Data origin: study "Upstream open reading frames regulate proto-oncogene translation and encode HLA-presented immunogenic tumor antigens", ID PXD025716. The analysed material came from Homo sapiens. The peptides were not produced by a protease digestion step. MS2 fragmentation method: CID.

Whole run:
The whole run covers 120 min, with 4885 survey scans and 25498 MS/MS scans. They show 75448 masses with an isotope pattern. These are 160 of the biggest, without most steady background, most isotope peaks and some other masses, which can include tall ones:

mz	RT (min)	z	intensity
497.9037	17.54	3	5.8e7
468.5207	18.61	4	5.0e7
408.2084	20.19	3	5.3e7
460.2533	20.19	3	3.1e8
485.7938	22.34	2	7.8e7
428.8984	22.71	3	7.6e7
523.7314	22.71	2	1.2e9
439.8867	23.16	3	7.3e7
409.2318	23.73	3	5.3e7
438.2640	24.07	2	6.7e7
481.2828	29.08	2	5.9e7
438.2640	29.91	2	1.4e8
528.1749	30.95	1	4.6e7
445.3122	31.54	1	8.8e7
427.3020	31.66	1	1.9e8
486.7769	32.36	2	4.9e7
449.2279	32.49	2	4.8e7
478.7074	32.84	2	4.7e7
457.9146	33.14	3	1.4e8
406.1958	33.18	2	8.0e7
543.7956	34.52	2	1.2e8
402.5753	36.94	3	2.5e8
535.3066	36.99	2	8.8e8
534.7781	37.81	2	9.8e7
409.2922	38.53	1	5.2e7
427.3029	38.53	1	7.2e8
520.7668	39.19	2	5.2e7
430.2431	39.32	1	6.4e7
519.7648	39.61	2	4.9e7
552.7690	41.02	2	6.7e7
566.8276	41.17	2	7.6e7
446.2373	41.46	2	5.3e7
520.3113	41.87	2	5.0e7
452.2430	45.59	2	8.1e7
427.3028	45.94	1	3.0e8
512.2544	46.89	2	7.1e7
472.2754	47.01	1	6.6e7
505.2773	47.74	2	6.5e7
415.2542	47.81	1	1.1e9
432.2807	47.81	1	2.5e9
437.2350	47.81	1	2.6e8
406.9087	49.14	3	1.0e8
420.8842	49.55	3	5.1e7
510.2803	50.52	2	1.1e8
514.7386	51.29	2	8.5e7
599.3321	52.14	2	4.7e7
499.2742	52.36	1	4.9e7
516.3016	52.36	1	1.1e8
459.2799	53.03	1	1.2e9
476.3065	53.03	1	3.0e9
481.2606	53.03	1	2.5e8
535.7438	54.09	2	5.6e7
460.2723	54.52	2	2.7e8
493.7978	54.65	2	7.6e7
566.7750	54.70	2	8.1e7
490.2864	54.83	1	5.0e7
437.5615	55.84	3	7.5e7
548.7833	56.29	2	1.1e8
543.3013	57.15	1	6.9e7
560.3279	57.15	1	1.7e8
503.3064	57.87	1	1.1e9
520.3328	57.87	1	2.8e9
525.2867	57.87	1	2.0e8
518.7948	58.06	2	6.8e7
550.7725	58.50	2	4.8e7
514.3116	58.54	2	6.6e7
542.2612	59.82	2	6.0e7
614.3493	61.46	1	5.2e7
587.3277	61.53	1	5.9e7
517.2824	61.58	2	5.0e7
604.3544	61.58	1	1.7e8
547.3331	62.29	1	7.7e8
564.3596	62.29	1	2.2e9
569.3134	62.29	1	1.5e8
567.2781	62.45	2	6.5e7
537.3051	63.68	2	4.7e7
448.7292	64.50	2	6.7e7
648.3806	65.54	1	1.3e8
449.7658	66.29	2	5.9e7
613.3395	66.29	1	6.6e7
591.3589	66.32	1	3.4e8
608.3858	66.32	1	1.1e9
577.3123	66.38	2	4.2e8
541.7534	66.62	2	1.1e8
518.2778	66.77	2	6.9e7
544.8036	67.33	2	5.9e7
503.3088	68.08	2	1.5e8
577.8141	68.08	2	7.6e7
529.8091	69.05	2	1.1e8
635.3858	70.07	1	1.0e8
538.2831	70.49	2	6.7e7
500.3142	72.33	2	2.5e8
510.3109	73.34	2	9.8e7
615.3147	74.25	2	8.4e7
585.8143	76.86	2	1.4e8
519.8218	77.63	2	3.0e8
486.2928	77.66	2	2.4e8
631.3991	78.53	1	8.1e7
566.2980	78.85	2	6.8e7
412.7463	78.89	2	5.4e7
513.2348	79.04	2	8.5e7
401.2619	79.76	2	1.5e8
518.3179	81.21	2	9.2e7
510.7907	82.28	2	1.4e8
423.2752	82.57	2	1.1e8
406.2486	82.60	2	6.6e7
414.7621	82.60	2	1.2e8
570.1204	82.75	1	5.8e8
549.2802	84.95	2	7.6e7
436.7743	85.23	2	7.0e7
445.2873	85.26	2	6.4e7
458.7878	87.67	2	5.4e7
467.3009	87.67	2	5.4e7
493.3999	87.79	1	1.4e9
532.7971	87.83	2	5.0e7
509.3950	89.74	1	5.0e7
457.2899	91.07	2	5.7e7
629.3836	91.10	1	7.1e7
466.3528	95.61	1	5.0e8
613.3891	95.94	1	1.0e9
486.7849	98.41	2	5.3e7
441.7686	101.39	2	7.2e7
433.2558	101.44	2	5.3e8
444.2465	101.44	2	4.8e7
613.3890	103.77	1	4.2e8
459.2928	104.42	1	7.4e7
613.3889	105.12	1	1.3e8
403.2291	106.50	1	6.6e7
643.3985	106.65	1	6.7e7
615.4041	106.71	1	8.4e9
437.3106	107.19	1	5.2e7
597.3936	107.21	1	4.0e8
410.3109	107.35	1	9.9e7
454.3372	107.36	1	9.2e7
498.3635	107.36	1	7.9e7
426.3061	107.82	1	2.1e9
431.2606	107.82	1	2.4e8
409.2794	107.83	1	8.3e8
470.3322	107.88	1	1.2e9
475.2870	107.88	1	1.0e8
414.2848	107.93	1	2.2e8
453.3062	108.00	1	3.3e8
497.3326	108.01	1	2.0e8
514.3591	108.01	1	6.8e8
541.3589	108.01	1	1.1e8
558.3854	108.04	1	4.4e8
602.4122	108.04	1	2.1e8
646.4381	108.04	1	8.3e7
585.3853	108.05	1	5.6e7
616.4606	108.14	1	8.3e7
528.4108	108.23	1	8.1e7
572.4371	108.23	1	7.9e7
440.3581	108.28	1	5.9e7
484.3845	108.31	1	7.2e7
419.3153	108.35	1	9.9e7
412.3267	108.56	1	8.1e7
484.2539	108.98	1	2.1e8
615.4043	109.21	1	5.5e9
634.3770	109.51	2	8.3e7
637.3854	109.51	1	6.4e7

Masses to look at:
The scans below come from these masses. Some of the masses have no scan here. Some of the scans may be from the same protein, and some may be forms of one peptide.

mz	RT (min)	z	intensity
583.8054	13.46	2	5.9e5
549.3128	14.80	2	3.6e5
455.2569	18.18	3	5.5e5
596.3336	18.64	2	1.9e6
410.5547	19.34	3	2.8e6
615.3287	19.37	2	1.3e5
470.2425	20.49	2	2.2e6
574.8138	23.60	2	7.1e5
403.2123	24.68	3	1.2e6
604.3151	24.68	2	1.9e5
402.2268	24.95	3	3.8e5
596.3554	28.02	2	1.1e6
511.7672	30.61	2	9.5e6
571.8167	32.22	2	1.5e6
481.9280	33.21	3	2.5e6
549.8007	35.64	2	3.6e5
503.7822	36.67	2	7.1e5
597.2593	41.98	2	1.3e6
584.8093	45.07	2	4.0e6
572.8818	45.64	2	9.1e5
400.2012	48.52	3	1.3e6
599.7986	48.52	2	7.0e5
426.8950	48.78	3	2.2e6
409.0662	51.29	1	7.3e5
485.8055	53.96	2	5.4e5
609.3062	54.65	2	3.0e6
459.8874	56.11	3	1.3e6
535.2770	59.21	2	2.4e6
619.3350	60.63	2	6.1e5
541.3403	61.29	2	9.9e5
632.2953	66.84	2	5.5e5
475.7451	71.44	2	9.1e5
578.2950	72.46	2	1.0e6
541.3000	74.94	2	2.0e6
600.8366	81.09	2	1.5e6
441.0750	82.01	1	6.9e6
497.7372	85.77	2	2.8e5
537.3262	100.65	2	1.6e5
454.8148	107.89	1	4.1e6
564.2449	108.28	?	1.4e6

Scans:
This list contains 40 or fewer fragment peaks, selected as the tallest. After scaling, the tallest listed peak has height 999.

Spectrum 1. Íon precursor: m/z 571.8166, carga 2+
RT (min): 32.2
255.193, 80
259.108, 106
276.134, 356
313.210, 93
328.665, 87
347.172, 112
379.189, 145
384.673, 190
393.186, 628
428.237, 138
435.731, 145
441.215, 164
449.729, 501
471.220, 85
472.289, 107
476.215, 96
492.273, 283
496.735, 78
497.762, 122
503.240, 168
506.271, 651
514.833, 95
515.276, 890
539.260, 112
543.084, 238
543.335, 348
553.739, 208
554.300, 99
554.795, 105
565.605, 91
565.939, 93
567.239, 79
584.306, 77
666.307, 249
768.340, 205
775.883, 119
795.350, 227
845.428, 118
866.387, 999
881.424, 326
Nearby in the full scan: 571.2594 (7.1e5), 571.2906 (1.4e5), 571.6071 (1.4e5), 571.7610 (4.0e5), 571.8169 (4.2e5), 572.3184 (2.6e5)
Best hit: RRDNNELLL [99%]
From: DNA replication licensing factor MCM2 (MCM2, P49736)
Explained peaks:
m/z 313.210: b2
m/z 328.665: b5^2
m/z 384.673: b6-NH3^2
m/z 393.186: b6^2
m/z 428.237: b3
m/z 441.215: b7-NH3^2
m/z 449.729: b7^2
m/z 471.220: int(NNEL)
m/z 497.762: b8-NH3^2
m/z 506.271: b8^2
m/z 768.340: b6-NH3
m/z 881.424: b7-NH3
Probably co-isolated: FQAEVNRMM(ox), charge 2, m/z 571.26; its peaks: b2 276.134, b3 347.172, b4 476.215, y4 567.239, y5 666.307, y6 795.350, b7 845.428, y7 866.387

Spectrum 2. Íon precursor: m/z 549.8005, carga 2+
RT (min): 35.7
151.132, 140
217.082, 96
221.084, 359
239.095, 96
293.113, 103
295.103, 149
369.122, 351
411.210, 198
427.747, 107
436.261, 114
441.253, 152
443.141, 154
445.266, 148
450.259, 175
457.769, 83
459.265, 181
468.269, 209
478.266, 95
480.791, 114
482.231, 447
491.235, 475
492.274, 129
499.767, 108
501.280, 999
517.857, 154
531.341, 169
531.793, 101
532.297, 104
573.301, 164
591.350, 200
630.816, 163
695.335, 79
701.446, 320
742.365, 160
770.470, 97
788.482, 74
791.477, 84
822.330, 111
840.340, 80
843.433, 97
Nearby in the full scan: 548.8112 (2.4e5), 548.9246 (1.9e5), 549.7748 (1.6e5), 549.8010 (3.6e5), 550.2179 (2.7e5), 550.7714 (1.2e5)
Best hit: VRFKGLSEY [99%]
From: Nuclear protein MDM1 (MDM1, Q8TC05)
Explained peaks:
m/z 293.113: y2-H2O
m/z 450.259: b8-H2O^2
m/z 459.265: b8^2
m/z 531.341: b4
m/z 701.446: b6
m/z 770.470: b7-H2O
m/z 788.482: b7
m/z 843.433: y7

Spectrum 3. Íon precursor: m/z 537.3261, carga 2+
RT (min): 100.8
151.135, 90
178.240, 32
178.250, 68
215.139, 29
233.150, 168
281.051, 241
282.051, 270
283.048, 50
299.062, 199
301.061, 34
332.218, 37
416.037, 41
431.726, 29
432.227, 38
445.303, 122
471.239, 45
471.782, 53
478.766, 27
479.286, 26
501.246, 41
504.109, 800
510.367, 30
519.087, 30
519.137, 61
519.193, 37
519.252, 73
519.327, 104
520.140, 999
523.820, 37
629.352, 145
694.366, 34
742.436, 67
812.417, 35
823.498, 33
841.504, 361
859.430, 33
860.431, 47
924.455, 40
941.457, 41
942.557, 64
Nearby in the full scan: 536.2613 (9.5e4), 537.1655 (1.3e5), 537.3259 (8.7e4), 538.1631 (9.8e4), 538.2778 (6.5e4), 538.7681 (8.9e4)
Best hit: TLLDSVLVTL [99%]
From: Fanconi anemia core complex-associated protein 100 (FAAP100, Q0VG06)
Explained peaks:
m/z 215.139: b2
m/z 233.150: y2
m/z 332.218: y3
m/z 445.303: y4
m/z 629.352: b6
m/z 742.436: b7
m/z 823.498: b8-H2O
m/z 841.504: b8
m/z 942.557: b9

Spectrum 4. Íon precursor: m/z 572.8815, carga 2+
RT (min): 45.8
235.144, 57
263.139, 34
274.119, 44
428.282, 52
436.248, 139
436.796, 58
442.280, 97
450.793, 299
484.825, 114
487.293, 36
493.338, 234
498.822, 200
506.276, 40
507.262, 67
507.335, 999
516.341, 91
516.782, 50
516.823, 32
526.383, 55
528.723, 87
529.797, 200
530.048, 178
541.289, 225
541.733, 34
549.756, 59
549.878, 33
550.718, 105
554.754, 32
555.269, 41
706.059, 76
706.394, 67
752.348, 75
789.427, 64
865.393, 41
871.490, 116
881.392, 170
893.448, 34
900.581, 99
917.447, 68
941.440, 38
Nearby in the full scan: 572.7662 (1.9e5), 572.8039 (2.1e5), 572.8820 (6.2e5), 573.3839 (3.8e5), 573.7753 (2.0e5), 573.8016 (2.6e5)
Best hit: KRLKFNILL [90%]
From: Chromodomain-helicase-DNA-binding protein 1 (CHD1, O14646)
Explained peaks:
m/z 442.280: b7-NH3^2
m/z 450.793: b7^2
m/z 498.822: b8-NH3^2
m/z 507.335: b8^2
m/z 526.383: b4
m/z 900.581: b7

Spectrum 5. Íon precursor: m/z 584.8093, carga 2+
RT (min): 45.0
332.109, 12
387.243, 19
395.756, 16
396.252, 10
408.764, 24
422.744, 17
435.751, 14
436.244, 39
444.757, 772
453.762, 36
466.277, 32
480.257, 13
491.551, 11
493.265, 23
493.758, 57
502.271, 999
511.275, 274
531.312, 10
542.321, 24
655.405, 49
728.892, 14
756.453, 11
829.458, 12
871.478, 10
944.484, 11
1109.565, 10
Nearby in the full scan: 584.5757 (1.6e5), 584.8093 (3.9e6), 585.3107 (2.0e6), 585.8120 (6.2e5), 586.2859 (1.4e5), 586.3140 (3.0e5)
Best hit: RRVFITDDF [90%]
From: Endoplasmin (HSP90B1, P14625)
Explained peaks:
m/z 332.109: int(TDD)
m/z 387.243: b6^2
m/z 435.751: b7-H2O^2
m/z 436.244: b7-NH3^2
m/z 444.757: b7^2
m/z 493.265: b8-H2O^2
m/z 493.758: b8-NH3^2
m/z 502.271: b8^2
m/z 542.321: b4-NH3
m/z 655.405: b5-NH3
m/z 756.453: b6-NH3
m/z 871.478: b7-NH3

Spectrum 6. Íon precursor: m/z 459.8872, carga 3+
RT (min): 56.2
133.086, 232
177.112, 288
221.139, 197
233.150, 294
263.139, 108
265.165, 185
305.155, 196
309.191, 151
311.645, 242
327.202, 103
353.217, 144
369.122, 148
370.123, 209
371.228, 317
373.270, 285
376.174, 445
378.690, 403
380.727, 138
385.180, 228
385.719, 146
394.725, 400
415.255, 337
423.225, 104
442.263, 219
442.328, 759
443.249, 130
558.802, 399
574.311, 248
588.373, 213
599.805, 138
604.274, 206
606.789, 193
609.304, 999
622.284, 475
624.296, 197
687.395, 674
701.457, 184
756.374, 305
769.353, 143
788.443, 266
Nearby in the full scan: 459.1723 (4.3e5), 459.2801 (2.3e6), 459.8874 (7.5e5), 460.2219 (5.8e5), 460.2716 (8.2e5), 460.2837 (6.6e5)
Best hit: KYNDTFWKEF [90%]
From: Endoplasmin (HSP90B1, P14625) (or a close relative)
Explained peaks:
m/z 305.155: y4^2
m/z 311.645: b5^2
m/z 376.174: b6-H2O^2
m/z 378.690: y5^2
m/z 385.180: b6^2
m/z 423.225: y3
m/z 604.274: b5-H2O
m/z 606.789: b9^2
m/z 609.304: y4
m/z 622.284: b5
m/z 756.374: y5
m/z 769.353: b6

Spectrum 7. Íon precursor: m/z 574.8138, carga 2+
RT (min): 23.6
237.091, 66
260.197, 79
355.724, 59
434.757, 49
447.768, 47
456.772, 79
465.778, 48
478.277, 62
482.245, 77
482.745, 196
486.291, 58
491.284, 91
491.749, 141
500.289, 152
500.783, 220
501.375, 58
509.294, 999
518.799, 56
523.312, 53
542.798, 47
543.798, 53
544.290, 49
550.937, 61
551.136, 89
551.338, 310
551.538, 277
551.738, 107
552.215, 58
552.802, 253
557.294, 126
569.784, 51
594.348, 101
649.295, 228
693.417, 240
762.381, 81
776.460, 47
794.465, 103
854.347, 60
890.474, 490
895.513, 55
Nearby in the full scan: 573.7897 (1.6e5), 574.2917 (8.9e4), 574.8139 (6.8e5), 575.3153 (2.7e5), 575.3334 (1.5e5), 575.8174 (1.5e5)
Best hit: RRNIAVTTSM [90%]
From: Integrin alpha-L (ITGAL, P20701)
Explained peaks:
m/z 237.091: y2
m/z 355.724: b6^2
m/z 447.768: b8-H2O^2
m/z 456.772: b8^2
m/z 491.284: b9-H2O^2
m/z 500.289: b9^2
m/z 523.312: b4-NH3
m/z 594.348: b5-NH3
m/z 693.417: b6-NH3
m/z 794.465: b7-NH3
m/z 895.513: b8-NH3

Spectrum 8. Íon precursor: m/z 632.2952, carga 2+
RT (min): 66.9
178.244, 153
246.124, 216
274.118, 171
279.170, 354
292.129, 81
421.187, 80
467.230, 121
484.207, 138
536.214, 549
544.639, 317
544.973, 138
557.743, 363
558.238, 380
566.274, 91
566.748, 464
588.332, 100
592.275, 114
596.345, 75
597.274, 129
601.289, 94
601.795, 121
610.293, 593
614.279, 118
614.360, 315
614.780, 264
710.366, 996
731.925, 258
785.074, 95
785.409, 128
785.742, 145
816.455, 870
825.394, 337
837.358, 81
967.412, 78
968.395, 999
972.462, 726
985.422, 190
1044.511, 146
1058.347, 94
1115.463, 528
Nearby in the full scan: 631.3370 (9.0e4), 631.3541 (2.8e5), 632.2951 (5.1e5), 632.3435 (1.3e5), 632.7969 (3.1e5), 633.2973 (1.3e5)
Best hit: QYFDSRGMFI [99%]
From: Transmembrane protein 18 (TMEM18, Q96B42)
Explained peaks:
m/z 274.118: b2-H2O
m/z 279.170: y2
m/z 292.129: b2
m/z 421.187: b3-H2O
m/z 467.230: y4
m/z 484.207: b8-H2O^2
m/z 536.214: b4-H2O
m/z 557.743: b9-H2O^2
m/z 558.238: b9-NH3^2
m/z 566.748: b9^2
m/z 710.366: y6
m/z 825.394: y7
m/z 837.358: b7-NH3
m/z 967.412: b8-H2O
m/z 968.395: b8-NH3
m/z 972.462: y8
m/z 985.422: b8
m/z 1115.463: b9-NH3

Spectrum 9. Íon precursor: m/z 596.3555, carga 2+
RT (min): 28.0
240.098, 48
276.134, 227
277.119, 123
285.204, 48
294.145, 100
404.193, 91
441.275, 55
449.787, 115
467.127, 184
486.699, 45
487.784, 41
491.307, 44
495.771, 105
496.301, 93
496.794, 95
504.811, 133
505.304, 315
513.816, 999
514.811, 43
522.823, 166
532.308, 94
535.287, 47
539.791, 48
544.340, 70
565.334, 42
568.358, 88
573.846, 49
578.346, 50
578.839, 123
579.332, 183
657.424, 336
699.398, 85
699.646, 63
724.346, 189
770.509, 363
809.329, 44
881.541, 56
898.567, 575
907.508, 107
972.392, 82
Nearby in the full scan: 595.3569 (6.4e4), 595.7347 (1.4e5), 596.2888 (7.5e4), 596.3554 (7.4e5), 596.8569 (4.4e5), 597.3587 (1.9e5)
Best hit: KRKMILQQF [99%]
From: DNA replication licensing factor MCM2 (MCM2, P49736)
Explained peaks:
m/z 276.134: y2-H2O
m/z 277.119: y2-NH3
m/z 285.204: b2
m/z 294.145: y2
m/z 404.193: y3-H2O
m/z 441.275: b7-NH3^2
m/z 449.787: b7^2
m/z 504.811: b8-H2O^2
m/z 505.304: b8-NH3^2
m/z 513.816: b8^2
m/z 532.308: y8^2
m/z 535.287: y4
m/z 544.340: b4
m/z 657.424: b5
m/z 770.509: b6
m/z 881.541: b7-NH3
m/z 898.567: b7
m/z 907.508: y7

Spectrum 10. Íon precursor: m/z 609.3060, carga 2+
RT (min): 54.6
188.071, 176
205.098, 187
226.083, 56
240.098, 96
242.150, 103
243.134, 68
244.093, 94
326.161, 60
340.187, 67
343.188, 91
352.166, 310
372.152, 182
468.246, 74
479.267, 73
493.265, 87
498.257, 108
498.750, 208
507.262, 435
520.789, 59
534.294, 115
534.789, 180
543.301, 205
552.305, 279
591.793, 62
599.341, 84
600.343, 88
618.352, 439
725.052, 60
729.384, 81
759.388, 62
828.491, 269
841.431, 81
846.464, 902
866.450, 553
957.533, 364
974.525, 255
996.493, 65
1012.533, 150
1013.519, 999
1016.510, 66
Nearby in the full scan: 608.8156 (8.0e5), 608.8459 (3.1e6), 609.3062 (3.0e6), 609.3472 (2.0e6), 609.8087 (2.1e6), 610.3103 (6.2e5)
Best hit: NEQPRQLFW [99%]
From: Methyl-CpG-binding domain protein 2 (MBD2, Q9UBB5)
Explained peaks:
m/z 205.098: y1
m/z 226.083: b2-H2O
m/z 242.150: int(QL)
m/z 244.093: b2
m/z 352.166: y2
m/z 372.152: b3
m/z 498.257: b8-H2O^2
m/z 498.750: b8-NH3^2
m/z 507.262: b8^2
m/z 846.464: y6
m/z 866.450: b7
m/z 974.525: y7
m/z 996.493: b8-NH3
m/z 1013.519: b8
Probably co-isolated: WRFKPIEQL, charge 2, m/z 608.85; its peaks: b2 343.188, y5 599.341, b4 618.352, b6 828.491, b7 957.533

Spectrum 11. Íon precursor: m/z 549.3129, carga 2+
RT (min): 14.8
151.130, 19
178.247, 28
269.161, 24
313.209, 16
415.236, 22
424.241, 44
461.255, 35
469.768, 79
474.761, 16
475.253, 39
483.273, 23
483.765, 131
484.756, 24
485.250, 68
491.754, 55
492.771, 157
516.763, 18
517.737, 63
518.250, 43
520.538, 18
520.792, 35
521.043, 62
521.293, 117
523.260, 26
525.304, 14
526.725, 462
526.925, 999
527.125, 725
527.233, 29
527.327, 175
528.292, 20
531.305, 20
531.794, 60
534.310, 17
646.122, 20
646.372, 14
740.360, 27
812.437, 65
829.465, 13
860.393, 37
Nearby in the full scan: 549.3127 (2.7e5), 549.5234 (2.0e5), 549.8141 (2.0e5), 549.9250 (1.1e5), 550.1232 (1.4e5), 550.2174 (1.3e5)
Best hit: RRSTLSQHL [90%]
From: Zinc finger protein 14 homolog (ZFP14, Q9HCL3)
Explained peaks:
m/z 269.161: y2
m/z 313.209: b2
m/z 415.236: b7^2
m/z 474.761: b8-H2O^2
m/z 475.253: b8-NH3^2
m/z 483.765: b8^2
m/z 812.437: b7-NH3
m/z 829.465: b7

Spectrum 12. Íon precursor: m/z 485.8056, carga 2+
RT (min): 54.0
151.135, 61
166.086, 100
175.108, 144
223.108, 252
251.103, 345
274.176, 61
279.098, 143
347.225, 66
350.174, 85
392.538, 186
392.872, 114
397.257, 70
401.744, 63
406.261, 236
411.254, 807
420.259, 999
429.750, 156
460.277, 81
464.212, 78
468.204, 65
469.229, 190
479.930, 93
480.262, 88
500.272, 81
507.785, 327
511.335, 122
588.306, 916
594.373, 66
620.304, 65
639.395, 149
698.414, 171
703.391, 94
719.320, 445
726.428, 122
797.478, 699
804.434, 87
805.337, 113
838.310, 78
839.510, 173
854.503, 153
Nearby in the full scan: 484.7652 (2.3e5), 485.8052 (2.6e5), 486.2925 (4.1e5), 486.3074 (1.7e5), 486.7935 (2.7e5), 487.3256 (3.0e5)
Best hit: ARALVQSLL [99%]
From: ADP-ribosylhydrolase ARH3 (ADPRS, Q9NX46)
Explained peaks:
m/z 411.254: b8-H2O^2
m/z 420.259: b8^2
m/z 460.277: y4
m/z 511.335: b5
m/z 639.395: b6
m/z 726.428: b7
m/z 839.510: b8
Probably co-isolated: KILEDVVGV, charge 2, m/z 486.29; its peaks: y2 175.108, y3 274.176, b6 698.414, b7 797.478, b8 854.503

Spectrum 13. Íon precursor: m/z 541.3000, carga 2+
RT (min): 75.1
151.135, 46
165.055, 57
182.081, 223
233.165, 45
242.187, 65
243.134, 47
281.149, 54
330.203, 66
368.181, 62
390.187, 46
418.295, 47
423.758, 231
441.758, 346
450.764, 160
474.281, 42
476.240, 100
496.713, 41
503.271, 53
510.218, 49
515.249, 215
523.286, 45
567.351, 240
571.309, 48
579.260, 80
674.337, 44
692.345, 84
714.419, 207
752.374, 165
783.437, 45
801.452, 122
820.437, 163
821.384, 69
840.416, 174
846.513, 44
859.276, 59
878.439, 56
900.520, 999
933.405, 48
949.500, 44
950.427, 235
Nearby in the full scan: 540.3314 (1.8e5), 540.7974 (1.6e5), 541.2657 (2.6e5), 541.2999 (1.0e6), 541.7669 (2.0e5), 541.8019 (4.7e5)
Best hit: KLPDIFSVY [99%]
From: E3 ubiquitin-protein ligase TRIP12 (TRIP12, Q14669)
Explained peaks:
m/z 182.081: y1
m/z 242.187: b2
m/z 281.149: y2
m/z 368.181: y3
m/z 441.758: b8-H2O^2
m/z 450.764: b8^2
m/z 515.249: y4
m/z 567.351: b5
m/z 714.419: b6
m/z 783.437: b7-H2O
m/z 801.452: b7
m/z 840.416: y7
m/z 900.520: b8

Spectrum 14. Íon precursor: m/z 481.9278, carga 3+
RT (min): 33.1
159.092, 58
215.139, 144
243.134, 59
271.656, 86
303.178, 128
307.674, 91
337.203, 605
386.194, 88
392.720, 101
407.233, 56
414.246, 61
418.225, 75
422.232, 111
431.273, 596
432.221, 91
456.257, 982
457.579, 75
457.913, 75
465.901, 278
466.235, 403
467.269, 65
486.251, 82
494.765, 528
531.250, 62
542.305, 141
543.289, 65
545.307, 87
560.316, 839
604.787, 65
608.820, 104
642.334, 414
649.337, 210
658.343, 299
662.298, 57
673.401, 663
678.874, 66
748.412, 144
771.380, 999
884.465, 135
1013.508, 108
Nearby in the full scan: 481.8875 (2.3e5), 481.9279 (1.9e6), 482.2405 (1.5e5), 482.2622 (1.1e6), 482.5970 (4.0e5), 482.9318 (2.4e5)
Best hit: ARLDWELEQRK [99%]
From: THO complex subunit 5 (THOC5, Q13769)
Explained peaks:
m/z 159.092: immonium W
m/z 215.139: int(EL-CO)
m/z 243.134: int(EL)
m/z 271.656: y4-H2O^2
m/z 337.203: y5^2
m/z 386.194: b6^2
m/z 392.720: y6-H2O^2
m/z 414.246: y3-NH3
m/z 431.273: y3
m/z 456.257: b4
m/z 486.251: y7-NH3^2
m/z 494.765: y7^2
m/z 542.305: y4-H2O
m/z 543.289: y4-NH3
m/z 560.316: y4
m/z 608.820: y9^2
m/z 642.334: b5
m/z 649.337: b10^2
m/z 673.401: y5
m/z 771.380: b6
m/z 884.465: b7
m/z 1013.508: b8

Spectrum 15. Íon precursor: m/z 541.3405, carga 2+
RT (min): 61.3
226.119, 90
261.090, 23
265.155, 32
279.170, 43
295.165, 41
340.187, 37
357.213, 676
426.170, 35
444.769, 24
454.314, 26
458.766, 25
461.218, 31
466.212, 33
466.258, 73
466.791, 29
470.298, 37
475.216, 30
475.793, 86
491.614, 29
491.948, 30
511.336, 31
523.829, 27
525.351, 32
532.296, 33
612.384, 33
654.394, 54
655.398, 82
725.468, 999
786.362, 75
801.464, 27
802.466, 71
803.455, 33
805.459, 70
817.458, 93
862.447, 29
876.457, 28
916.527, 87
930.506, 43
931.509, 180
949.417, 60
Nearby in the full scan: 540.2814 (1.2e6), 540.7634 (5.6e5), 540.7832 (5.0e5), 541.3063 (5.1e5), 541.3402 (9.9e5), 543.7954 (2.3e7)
Best hit: RLLQTLPQL [99%]
From: E3 ubiquitin-protein ligase UBR4 (UBR4, Q5T4S7)
Explained peaks:
m/z 226.119: int(PQ)
m/z 340.187: y3-NH3
m/z 357.213: y3
m/z 466.791: b8-H2O^2
m/z 470.298: y4
m/z 475.793: b8^2
m/z 511.336: b4
m/z 612.384: b5
m/z 725.468: b6
Probably co-isolated: ARILAEFEM, charge 2, m/z 540.28; its peaks: y3 426.170, b4 454.314, b5 525.351, b6 654.394, b7 801.464, b8 930.506

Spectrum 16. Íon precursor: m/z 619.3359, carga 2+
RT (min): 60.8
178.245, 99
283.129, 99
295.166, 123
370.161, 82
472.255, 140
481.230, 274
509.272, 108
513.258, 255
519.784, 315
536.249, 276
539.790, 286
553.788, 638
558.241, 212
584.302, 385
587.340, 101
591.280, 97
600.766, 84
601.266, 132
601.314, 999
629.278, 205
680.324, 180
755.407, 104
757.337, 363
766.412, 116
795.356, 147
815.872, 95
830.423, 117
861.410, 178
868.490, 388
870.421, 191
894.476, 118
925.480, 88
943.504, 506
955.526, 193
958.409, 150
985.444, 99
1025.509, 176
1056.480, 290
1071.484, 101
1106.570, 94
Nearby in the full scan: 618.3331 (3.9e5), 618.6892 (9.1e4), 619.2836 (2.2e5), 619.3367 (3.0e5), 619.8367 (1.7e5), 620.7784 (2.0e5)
Best hit: VLMQDSRLYL [98%]
From: Cyclin-dependent kinase 1 (CDK1, P06493)
Explained peaks:
m/z 295.166: y2
m/z 472.255: b4
m/z 513.258: y8^2
m/z 553.788: b9^2
m/z 766.412: y6
m/z 830.423: b7
m/z 894.476: y7
m/z 943.504: b8
m/z 1025.509: y8
m/z 1106.570: b9

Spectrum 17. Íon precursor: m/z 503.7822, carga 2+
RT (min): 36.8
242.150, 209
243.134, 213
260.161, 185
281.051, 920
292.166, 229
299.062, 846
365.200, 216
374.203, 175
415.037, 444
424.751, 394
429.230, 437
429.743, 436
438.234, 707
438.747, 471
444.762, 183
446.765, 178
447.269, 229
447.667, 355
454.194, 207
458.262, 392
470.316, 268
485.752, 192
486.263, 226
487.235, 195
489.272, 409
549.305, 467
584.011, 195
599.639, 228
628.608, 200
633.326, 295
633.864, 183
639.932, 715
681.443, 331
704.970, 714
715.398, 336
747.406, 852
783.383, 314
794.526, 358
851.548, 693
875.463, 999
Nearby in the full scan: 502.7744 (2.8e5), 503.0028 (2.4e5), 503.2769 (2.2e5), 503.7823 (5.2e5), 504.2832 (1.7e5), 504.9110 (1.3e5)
Best hit: KLYGSPTQI [90%]
From: Putative Polycomb group protein ASXL2 (ASXL2, Q76L83)
Explained peaks:
m/z 242.150: y2-H2O
m/z 243.134: y2-NH3
m/z 260.161: y2
m/z 365.200: b7-H2O^2
m/z 374.203: b7^2
m/z 429.230: b8-H2O^2
m/z 438.234: b8^2
m/z 458.262: y4
m/z 549.305: b5
m/z 747.406: b7
m/z 875.463: b8

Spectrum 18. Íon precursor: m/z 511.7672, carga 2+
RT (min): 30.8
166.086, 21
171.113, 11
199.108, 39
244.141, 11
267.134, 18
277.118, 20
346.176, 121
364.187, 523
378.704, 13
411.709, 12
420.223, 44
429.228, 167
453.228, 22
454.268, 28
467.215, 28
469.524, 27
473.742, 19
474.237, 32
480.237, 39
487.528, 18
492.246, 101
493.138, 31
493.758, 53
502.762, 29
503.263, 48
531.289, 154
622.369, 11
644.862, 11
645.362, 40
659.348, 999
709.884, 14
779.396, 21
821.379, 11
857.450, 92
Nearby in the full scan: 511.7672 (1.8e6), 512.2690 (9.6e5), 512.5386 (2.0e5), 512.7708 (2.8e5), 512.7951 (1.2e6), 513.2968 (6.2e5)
Best hit: SRTSVQPTF [99%]
From: E3 ubiquitin-protein ligase UBR4 (UBR4, Q5T4S7)
Explained peaks:
m/z 166.086: y1
m/z 171.113: int(PT-CO)
m/z 199.108: int(PT)
m/z 244.141: b2
m/z 267.134: y2
m/z 346.176: y3-H2O
m/z 364.187: y3
m/z 378.704: b7^2
m/z 420.223: b8-H2O^2
m/z 429.228: b8^2
m/z 474.237: y4-H2O
m/z 492.246: y4
m/z 502.762: prec-H2O^2
m/z 531.289: b5
m/z 659.348: b6
m/z 779.396: y7
m/z 857.450: b8

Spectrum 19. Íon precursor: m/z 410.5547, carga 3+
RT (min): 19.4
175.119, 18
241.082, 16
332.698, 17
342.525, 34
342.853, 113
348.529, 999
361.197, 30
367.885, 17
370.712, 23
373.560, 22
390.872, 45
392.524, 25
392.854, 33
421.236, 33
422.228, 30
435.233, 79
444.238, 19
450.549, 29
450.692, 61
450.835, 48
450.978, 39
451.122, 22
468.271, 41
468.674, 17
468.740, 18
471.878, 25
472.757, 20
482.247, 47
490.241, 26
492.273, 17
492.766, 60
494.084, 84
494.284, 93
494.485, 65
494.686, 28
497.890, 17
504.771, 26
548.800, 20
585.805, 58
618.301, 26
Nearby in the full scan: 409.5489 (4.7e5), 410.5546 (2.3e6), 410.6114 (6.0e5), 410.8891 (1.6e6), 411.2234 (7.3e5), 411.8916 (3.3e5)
Best hit: RERGLQERW [90%]
From: Krueppel-like factor 2 (KLF2, Q9Y5W3)
Explained peaks:
m/z 361.197: y2
m/z 370.712: b6^2
m/z 435.233: b7^2
m/z 472.757: y7^2
m/z 482.247: b4-NH3
m/z 490.241: y3
m/z 504.771: b8-NH3^2
m/z 618.301: y4

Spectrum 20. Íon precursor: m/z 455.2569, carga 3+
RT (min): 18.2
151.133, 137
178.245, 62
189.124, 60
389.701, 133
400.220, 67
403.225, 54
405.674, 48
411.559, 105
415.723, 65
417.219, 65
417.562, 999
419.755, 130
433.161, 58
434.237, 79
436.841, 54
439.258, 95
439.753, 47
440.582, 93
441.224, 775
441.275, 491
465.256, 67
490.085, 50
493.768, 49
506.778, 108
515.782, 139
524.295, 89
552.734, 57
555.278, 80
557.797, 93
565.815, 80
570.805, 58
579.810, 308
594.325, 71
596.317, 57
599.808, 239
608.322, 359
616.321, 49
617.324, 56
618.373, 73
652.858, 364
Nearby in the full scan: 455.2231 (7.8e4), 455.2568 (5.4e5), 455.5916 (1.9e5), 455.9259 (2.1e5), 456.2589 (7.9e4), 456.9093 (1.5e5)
Best hit: RRYQSRVTQGL [60%]
From: Granulysin (GNLY, P22749), if the peptide is right
Explained peaks:
m/z 189.124: y2
m/z 400.220: y4-H2O
m/z 403.225: y10^3
m/z 415.723: b6-NH3^2
m/z 465.256: b7-NH3^2
m/z 515.782: b8-NH3^2
m/z 524.295: b8^2
m/z 579.810: b9-NH3^2
m/z 608.322: b10-NH3^2

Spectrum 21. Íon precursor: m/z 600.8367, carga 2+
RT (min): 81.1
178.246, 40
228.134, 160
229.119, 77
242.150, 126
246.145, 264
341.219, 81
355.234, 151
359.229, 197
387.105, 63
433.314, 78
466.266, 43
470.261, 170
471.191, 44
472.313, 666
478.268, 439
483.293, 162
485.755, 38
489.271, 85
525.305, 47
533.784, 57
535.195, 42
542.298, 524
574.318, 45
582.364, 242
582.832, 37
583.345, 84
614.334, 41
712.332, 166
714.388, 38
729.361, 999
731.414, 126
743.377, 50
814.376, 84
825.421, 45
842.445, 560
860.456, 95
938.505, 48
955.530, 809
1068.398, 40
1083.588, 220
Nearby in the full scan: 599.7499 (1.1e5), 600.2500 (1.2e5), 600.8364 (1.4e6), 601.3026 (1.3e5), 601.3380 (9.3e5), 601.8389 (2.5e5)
Best hit: VLQEMQLLQV [99%]
From: Ral-GDS-related protein (RGL4, Q8IZJ4)
Explained peaks:
m/z 228.134: y2-H2O
m/z 229.119: y2-NH3
m/z 242.150: int(LQ)
m/z 246.145: y2
m/z 341.219: b3
m/z 355.234: int(QLL)
m/z 359.229: y3
m/z 470.261: b4
m/z 472.313: y4
m/z 483.293: int(QLLQ)
m/z 583.345: y5-NH3
m/z 712.332: b6-NH3
m/z 714.388: y6-NH3
m/z 729.361: b6
m/z 731.414: y6
m/z 825.421: b7-NH3
m/z 842.445: b7
m/z 860.456: y7
m/z 938.505: b8-NH3
m/z 955.530: b8
m/z 1083.588: b9

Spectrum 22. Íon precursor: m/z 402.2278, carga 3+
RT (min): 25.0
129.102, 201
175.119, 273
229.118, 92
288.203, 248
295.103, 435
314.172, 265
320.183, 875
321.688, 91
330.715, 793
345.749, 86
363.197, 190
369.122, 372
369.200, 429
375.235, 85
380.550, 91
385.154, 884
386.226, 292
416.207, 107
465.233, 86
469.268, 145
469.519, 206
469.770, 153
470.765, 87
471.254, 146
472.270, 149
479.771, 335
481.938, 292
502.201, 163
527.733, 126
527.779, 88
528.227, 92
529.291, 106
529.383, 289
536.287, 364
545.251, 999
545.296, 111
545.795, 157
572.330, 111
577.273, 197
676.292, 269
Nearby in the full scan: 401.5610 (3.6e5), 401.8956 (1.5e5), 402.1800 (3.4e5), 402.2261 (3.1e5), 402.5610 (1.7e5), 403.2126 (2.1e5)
Best hit: RQMEMKILR [99%]
From: G2/mitotic-specific cyclin-B1 (CCNB1, P14635)
Explained peaks:
m/z 175.119: y1
m/z 288.203: y2
m/z 330.715: y5^2
m/z 416.207: b3
m/z 528.227: b4-NH3
m/z 529.383: y4
m/z 545.251: b4
m/z 676.292: b5

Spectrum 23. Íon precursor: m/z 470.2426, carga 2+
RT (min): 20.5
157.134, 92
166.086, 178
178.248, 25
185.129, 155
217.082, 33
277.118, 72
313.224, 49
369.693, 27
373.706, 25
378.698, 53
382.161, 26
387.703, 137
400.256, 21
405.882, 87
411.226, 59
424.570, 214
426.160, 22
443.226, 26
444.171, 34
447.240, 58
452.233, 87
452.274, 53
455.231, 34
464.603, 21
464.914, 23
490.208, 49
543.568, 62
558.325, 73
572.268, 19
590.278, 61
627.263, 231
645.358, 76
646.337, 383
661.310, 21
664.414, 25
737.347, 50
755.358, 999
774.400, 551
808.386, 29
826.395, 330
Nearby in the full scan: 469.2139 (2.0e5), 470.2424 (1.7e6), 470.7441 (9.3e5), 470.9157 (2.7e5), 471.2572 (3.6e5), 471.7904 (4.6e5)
Best hit: IAKSGTSEF [99%]
From: Endoplasmin (HSP90B1, P14625)
Explained peaks:
m/z 157.134: a2
m/z 166.086: y1
m/z 185.129: b2
m/z 217.082: int(SE)
m/z 277.118: y2-H2O
m/z 313.224: b3
m/z 378.698: b8-H2O^2
m/z 382.161: y3
m/z 387.703: b8^2
m/z 400.256: b4
m/z 558.325: b6
m/z 627.263: y6
m/z 645.358: b7
m/z 737.347: y7-H2O
m/z 755.358: y7
m/z 774.400: b8
m/z 808.386: y8-H2O
m/z 826.395: y8

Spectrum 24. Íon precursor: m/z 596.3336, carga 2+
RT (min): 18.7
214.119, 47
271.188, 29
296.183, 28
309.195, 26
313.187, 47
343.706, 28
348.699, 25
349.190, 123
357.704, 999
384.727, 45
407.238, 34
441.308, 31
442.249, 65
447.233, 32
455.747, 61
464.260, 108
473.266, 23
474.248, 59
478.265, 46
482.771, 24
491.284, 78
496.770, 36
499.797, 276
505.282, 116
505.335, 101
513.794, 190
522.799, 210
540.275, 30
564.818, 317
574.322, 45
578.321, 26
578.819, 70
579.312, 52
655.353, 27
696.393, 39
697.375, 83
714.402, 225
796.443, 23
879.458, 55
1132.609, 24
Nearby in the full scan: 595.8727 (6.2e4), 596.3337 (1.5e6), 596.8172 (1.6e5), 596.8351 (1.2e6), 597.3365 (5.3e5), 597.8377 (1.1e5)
Best hit: RRKGTDVNVF [99%]
From: Annexin A1 (ANXA1, P04083)
Explained peaks:
m/z 214.119: int(VN)
m/z 296.183: b2-NH3
m/z 313.187: int(VNV)
m/z 348.699: b6-H2O^2
m/z 349.190: b6-NH3^2
m/z 357.704: b6^2
m/z 407.238: b7^2
m/z 441.308: b3
m/z 455.747: b8-NH3^2
m/z 464.260: b8^2
m/z 478.265: y4
m/z 505.282: b9-NH3^2
m/z 513.794: b9^2
m/z 696.393: b6-H2O
m/z 697.375: b6-NH3
m/z 714.402: b6
m/z 796.443: b7-NH3
m/z 879.458: y8

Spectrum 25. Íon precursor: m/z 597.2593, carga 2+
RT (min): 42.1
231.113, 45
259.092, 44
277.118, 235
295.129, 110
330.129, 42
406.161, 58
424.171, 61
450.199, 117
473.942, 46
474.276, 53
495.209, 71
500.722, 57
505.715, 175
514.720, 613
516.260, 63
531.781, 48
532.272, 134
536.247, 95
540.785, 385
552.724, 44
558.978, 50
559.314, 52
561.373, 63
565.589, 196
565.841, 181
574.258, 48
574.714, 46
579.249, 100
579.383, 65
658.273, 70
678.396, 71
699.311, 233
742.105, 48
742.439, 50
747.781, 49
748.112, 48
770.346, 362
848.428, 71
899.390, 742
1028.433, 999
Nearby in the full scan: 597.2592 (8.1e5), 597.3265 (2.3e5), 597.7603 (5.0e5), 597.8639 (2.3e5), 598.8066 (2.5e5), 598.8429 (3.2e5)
Best hit: RYSEYAEEF [99%]
From: Phosphatidylinositol-3,5-bisphosphate 3-phosphatase MTMR6 (MTMR6, Q9Y217)
Explained peaks:
m/z 259.092: int(EE)
m/z 277.118: y2-H2O
m/z 295.129: y2
m/z 330.129: int(AEE)
m/z 406.161: y3-H2O
m/z 424.171: y3
m/z 450.199: b7^2
m/z 495.209: y4
m/z 505.715: b8-H2O^2
m/z 514.720: b8^2
m/z 536.247: b4
m/z 658.273: y5
m/z 699.311: b5
m/z 770.346: b6
m/z 899.390: b7
m/z 1028.433: b8

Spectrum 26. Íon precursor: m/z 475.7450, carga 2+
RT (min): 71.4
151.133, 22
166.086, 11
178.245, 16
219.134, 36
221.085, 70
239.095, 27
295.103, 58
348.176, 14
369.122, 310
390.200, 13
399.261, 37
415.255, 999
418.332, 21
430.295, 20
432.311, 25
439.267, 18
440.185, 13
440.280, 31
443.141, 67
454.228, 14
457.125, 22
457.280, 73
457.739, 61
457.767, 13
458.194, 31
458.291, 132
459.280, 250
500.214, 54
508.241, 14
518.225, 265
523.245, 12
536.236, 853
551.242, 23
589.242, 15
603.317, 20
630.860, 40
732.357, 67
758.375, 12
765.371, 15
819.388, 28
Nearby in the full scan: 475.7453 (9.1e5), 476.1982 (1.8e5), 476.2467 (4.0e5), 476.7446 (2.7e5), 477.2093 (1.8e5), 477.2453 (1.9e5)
Best hit: SFDSVPVSL [90%]
From: Rap guanine nucleotide exchange factor 2 (RAPGEF2, Q9Y4G8)
Explained peaks:
m/z 219.134: y2
m/z 415.255: y4
m/z 508.241: a5
m/z 518.225: b5-H2O
m/z 536.236: b5
m/z 732.357: b7
m/z 819.388: b8

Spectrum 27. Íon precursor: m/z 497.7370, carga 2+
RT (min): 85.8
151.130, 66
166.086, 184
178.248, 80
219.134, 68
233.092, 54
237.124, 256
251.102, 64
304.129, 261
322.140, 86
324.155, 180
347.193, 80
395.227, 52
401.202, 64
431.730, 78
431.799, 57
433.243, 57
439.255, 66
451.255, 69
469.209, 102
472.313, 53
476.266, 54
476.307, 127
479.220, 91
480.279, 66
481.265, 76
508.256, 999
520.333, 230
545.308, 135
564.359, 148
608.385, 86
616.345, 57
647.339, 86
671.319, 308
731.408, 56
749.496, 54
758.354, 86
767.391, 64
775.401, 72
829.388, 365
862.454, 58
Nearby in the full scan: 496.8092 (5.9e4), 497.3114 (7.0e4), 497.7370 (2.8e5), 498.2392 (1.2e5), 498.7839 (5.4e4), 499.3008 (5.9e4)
Best hit: FGVGFYSAF [99%]
From: Endoplasmin (HSP90B1, P14625) (or a close relative)
Explained peaks:
m/z 166.086: y1
m/z 233.092: int(YS-H2O)
m/z 237.124: y2
m/z 251.102: int(YS)
m/z 304.129: int(YSA-H2O)
m/z 322.140: int(YSA)
m/z 324.155: y3
m/z 469.209: y4-H2O
m/z 508.256: b5
m/z 671.319: b6
m/z 758.354: b7
m/z 829.388: b8

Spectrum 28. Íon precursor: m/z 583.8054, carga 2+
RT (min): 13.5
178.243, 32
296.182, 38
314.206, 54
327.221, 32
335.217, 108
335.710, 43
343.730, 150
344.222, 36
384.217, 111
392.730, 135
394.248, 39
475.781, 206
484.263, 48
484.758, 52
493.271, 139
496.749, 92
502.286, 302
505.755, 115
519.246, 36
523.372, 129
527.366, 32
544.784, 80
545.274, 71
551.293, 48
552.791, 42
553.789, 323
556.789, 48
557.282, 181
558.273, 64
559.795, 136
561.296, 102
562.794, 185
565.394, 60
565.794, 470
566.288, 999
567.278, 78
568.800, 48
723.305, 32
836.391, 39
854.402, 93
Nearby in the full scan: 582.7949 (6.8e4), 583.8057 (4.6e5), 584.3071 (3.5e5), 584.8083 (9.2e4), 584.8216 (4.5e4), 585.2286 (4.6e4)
Best hit: RRLSRDSGGY [99%]
From: Protein tyrosine phosphatase receptor type C-associated protein (PTPRCAP, Q14761)
Explained peaks:
m/z 296.182: b2-NH3
m/z 335.217: b5^2
m/z 384.217: b6-NH3^2
m/z 392.730: b6^2
m/z 484.263: b9-H2O^2
m/z 484.758: b9-NH3^2
m/z 493.271: b9^2
m/z 496.749: y9-H2O^2
m/z 505.755: y9^2
m/z 723.305: y7-H2O
m/z 836.391: y8-H2O
m/z 854.402: y8

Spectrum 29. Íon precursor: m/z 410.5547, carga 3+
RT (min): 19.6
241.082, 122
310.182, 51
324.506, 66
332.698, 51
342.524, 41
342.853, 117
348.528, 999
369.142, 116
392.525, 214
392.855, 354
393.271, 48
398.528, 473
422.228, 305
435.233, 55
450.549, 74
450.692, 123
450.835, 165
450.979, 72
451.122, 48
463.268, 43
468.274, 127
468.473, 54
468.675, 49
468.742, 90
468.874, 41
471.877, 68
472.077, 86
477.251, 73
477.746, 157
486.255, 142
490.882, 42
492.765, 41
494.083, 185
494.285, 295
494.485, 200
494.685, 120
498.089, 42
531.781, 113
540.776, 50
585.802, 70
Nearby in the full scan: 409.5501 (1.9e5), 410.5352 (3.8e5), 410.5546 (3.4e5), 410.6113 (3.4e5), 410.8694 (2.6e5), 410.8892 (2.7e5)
Best hit: RERGLQERW [60%]
From: Krueppel-like factor 2 (KLF2, Q9Y5W3), if the peptide is right
Explained peaks:
m/z 435.233: b7^2

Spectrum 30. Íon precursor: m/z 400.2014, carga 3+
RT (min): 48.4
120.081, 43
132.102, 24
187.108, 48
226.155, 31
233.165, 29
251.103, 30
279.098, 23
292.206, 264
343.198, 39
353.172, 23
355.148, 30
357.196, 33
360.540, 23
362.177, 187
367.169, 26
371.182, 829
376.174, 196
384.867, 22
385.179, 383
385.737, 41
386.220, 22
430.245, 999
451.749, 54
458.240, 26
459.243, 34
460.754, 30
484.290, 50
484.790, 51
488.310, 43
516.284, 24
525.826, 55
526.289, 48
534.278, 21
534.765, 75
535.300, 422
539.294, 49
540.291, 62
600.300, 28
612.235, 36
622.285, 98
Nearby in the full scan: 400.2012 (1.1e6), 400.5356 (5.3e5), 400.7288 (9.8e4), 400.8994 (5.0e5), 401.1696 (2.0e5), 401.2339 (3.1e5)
Best hit: DYKNTFPKW [85%]
From: Cyclin-dependent kinase 1 (CDK1, P06493)
Explained peaks:
m/z 120.081: immonium F
m/z 226.155: int(PK)
m/z 251.103: a2
m/z 279.098: b2
m/z 376.174: b6-H2O^2
m/z 385.179: b6^2
m/z 430.245: y3
m/z 451.749: y7-H2O^2
m/z 460.754: y7^2
m/z 622.285: b5

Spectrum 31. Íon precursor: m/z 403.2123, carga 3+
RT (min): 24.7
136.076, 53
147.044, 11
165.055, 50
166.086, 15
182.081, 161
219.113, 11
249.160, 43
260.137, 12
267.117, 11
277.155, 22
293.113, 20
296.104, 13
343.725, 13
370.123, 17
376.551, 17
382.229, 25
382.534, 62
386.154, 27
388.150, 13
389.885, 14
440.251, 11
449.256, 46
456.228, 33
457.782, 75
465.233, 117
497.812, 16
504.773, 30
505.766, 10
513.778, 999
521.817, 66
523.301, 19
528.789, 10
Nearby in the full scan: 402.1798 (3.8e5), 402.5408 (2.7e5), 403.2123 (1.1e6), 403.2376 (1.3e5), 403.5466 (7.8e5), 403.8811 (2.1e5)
Best hit: KRHNFLTEY [90%]
From: Zinc finger protein 14 homolog (ZFP14, Q9HCL3)
Explained peaks:
m/z 136.076: immonium Y
m/z 182.081: y1
m/z 293.113: y2-H2O
m/z 440.251: b7-H2O^2
m/z 449.256: b7^2
m/z 504.773: b8-H2O^2
m/z 513.778: b8^2

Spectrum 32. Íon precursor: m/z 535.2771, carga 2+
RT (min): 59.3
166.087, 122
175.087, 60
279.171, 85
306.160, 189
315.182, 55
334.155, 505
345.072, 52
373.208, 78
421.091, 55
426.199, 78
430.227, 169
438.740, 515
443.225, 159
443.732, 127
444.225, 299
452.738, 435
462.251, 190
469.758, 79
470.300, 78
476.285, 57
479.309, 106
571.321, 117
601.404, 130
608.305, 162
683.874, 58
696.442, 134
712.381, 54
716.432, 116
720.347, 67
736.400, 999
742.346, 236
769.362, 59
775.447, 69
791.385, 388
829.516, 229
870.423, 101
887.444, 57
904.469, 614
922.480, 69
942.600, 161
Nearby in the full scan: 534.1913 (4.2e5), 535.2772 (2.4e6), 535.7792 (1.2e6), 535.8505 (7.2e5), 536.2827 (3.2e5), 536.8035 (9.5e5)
Best hit: FWKSGNALF [99%]
From: Eukaryotic translation initiation factor 3 subunit A (EIF3A, Q14152)
Explained peaks:
m/z 166.087: y1
m/z 279.171: y2
m/z 306.160: a2
m/z 315.182: int(WK)
m/z 334.155: b2
m/z 443.732: b8-H2O^2
m/z 444.225: b8-NH3^2
m/z 452.738: b8^2
m/z 462.251: b3
m/z 608.305: y6
m/z 720.347: b6
m/z 736.400: y7
m/z 791.385: b7
m/z 887.444: b8-NH3
m/z 904.469: b8
m/z 922.480: y8

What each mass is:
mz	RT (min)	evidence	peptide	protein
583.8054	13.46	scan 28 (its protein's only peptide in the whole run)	RRLSRDSGGY	PTPRCAP (rests on one peptide)
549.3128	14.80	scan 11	RRSTLSQHL	ZFP14
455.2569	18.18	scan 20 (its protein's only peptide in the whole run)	RRYQSRVTQGL (uncertain)	GNLY, if the peptide is right (rests on one peptide)
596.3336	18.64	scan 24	RRKGTDVNVF	ANXA1
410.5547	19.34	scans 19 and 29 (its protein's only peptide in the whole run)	RERGLQERW	KLF2 (rests on one peptide)
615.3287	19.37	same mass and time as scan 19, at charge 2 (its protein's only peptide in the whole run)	RERGLQERW	KLF2 (rests on one peptide)
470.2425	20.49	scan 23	IAKSGTSEF	HSP90B1
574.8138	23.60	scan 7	RRNIAVTTSM	ITGAL
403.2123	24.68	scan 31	KRHNFLTEY	ZFP14
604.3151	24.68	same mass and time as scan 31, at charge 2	KRHNFLTEY	ZFP14
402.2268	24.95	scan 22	RQMEMKILR	CCNB1
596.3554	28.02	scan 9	KRKMILQQF	MCM2
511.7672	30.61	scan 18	SRTSVQPTF	UBR4
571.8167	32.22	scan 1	RRDNNELLL	MCM2
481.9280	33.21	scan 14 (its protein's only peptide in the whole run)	ARLDWELEQRK	THOC5 (rests on one peptide)
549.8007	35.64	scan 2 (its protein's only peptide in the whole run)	VRFKGLSEY	MDM1 (rests on one peptide)
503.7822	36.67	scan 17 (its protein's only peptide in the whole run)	KLYGSPTQI	ASXL2 (rests on one peptide)
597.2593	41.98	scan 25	RYSEYAEEF	MTMR6
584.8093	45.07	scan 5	RRVFITDDF	HSP90B1
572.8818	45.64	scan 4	KRLKFNILL	CHD1
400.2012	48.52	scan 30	DYKNTFPKW	CDK1
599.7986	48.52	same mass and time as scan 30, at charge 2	DYKNTFPKW	CDK1
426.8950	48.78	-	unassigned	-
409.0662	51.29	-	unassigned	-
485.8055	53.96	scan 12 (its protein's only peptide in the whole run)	ARALVQSLL	ADPRS (rests on one peptide)
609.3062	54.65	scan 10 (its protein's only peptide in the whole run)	NEQPRQLFW	MBD2 (rests on one peptide)
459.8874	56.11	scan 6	KYNDTFWKEF	HSP90B1 (or a close relative)
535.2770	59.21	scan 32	FWKSGNALF	EIF3A
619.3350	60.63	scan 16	VLMQDSRLYL	CDK1
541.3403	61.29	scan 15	RLLQTLPQL	UBR4
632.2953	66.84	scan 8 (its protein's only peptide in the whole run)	QYFDSRGMFI	TMEM18 (rests on one peptide)
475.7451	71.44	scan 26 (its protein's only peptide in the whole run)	SFDSVPVSL	RAPGEF2 (rests on one peptide)
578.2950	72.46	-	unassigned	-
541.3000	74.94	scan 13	KLPDIFSVY	TRIP12
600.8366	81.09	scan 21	VLQEMQLLQV	RGL4
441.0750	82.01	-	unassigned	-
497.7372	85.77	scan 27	FGVGFYSAF	HSP90B1 (or a close relative)
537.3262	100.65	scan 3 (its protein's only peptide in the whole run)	TLLDSVLVTL	FAAP100 (rests on one peptide)
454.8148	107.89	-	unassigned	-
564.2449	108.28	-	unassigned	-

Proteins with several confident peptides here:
- Scans 1 and 9: 2 peptides of DNA replication licensing factor MCM2 (MCM2, P49736). These scans cover residues 825-833 and 896-904 of its 904 residues.
- Scans 5, 6, 23 and 27: 4 peptides of Endoplasmin (HSP90B1, P14625). These scans cover residues 166-174, 195-203, 414-422 and 479-488 of its 803 residues. 2 of the peptides could also come from a close relative.
- Scans 11 and 31: 2 peptides of Zinc finger protein 14 homolog (ZFP14, Q9HCL3). These scans cover residues 154-162 and 183-191 of its 533 residues.
- Scans 15 and 18: 2 peptides of E3 ubiquitin-protein ligase UBR4 (UBR4, Q5T4S7). These scans cover residues 2980-2988 and 3843-3851 of its 5183 residues.
- Scans 16 and 30: 2 peptides of Cyclin-dependent kinase 1 (CDK1, P06493). These scans cover residues 69-78 and 236-244 of its 297 residues.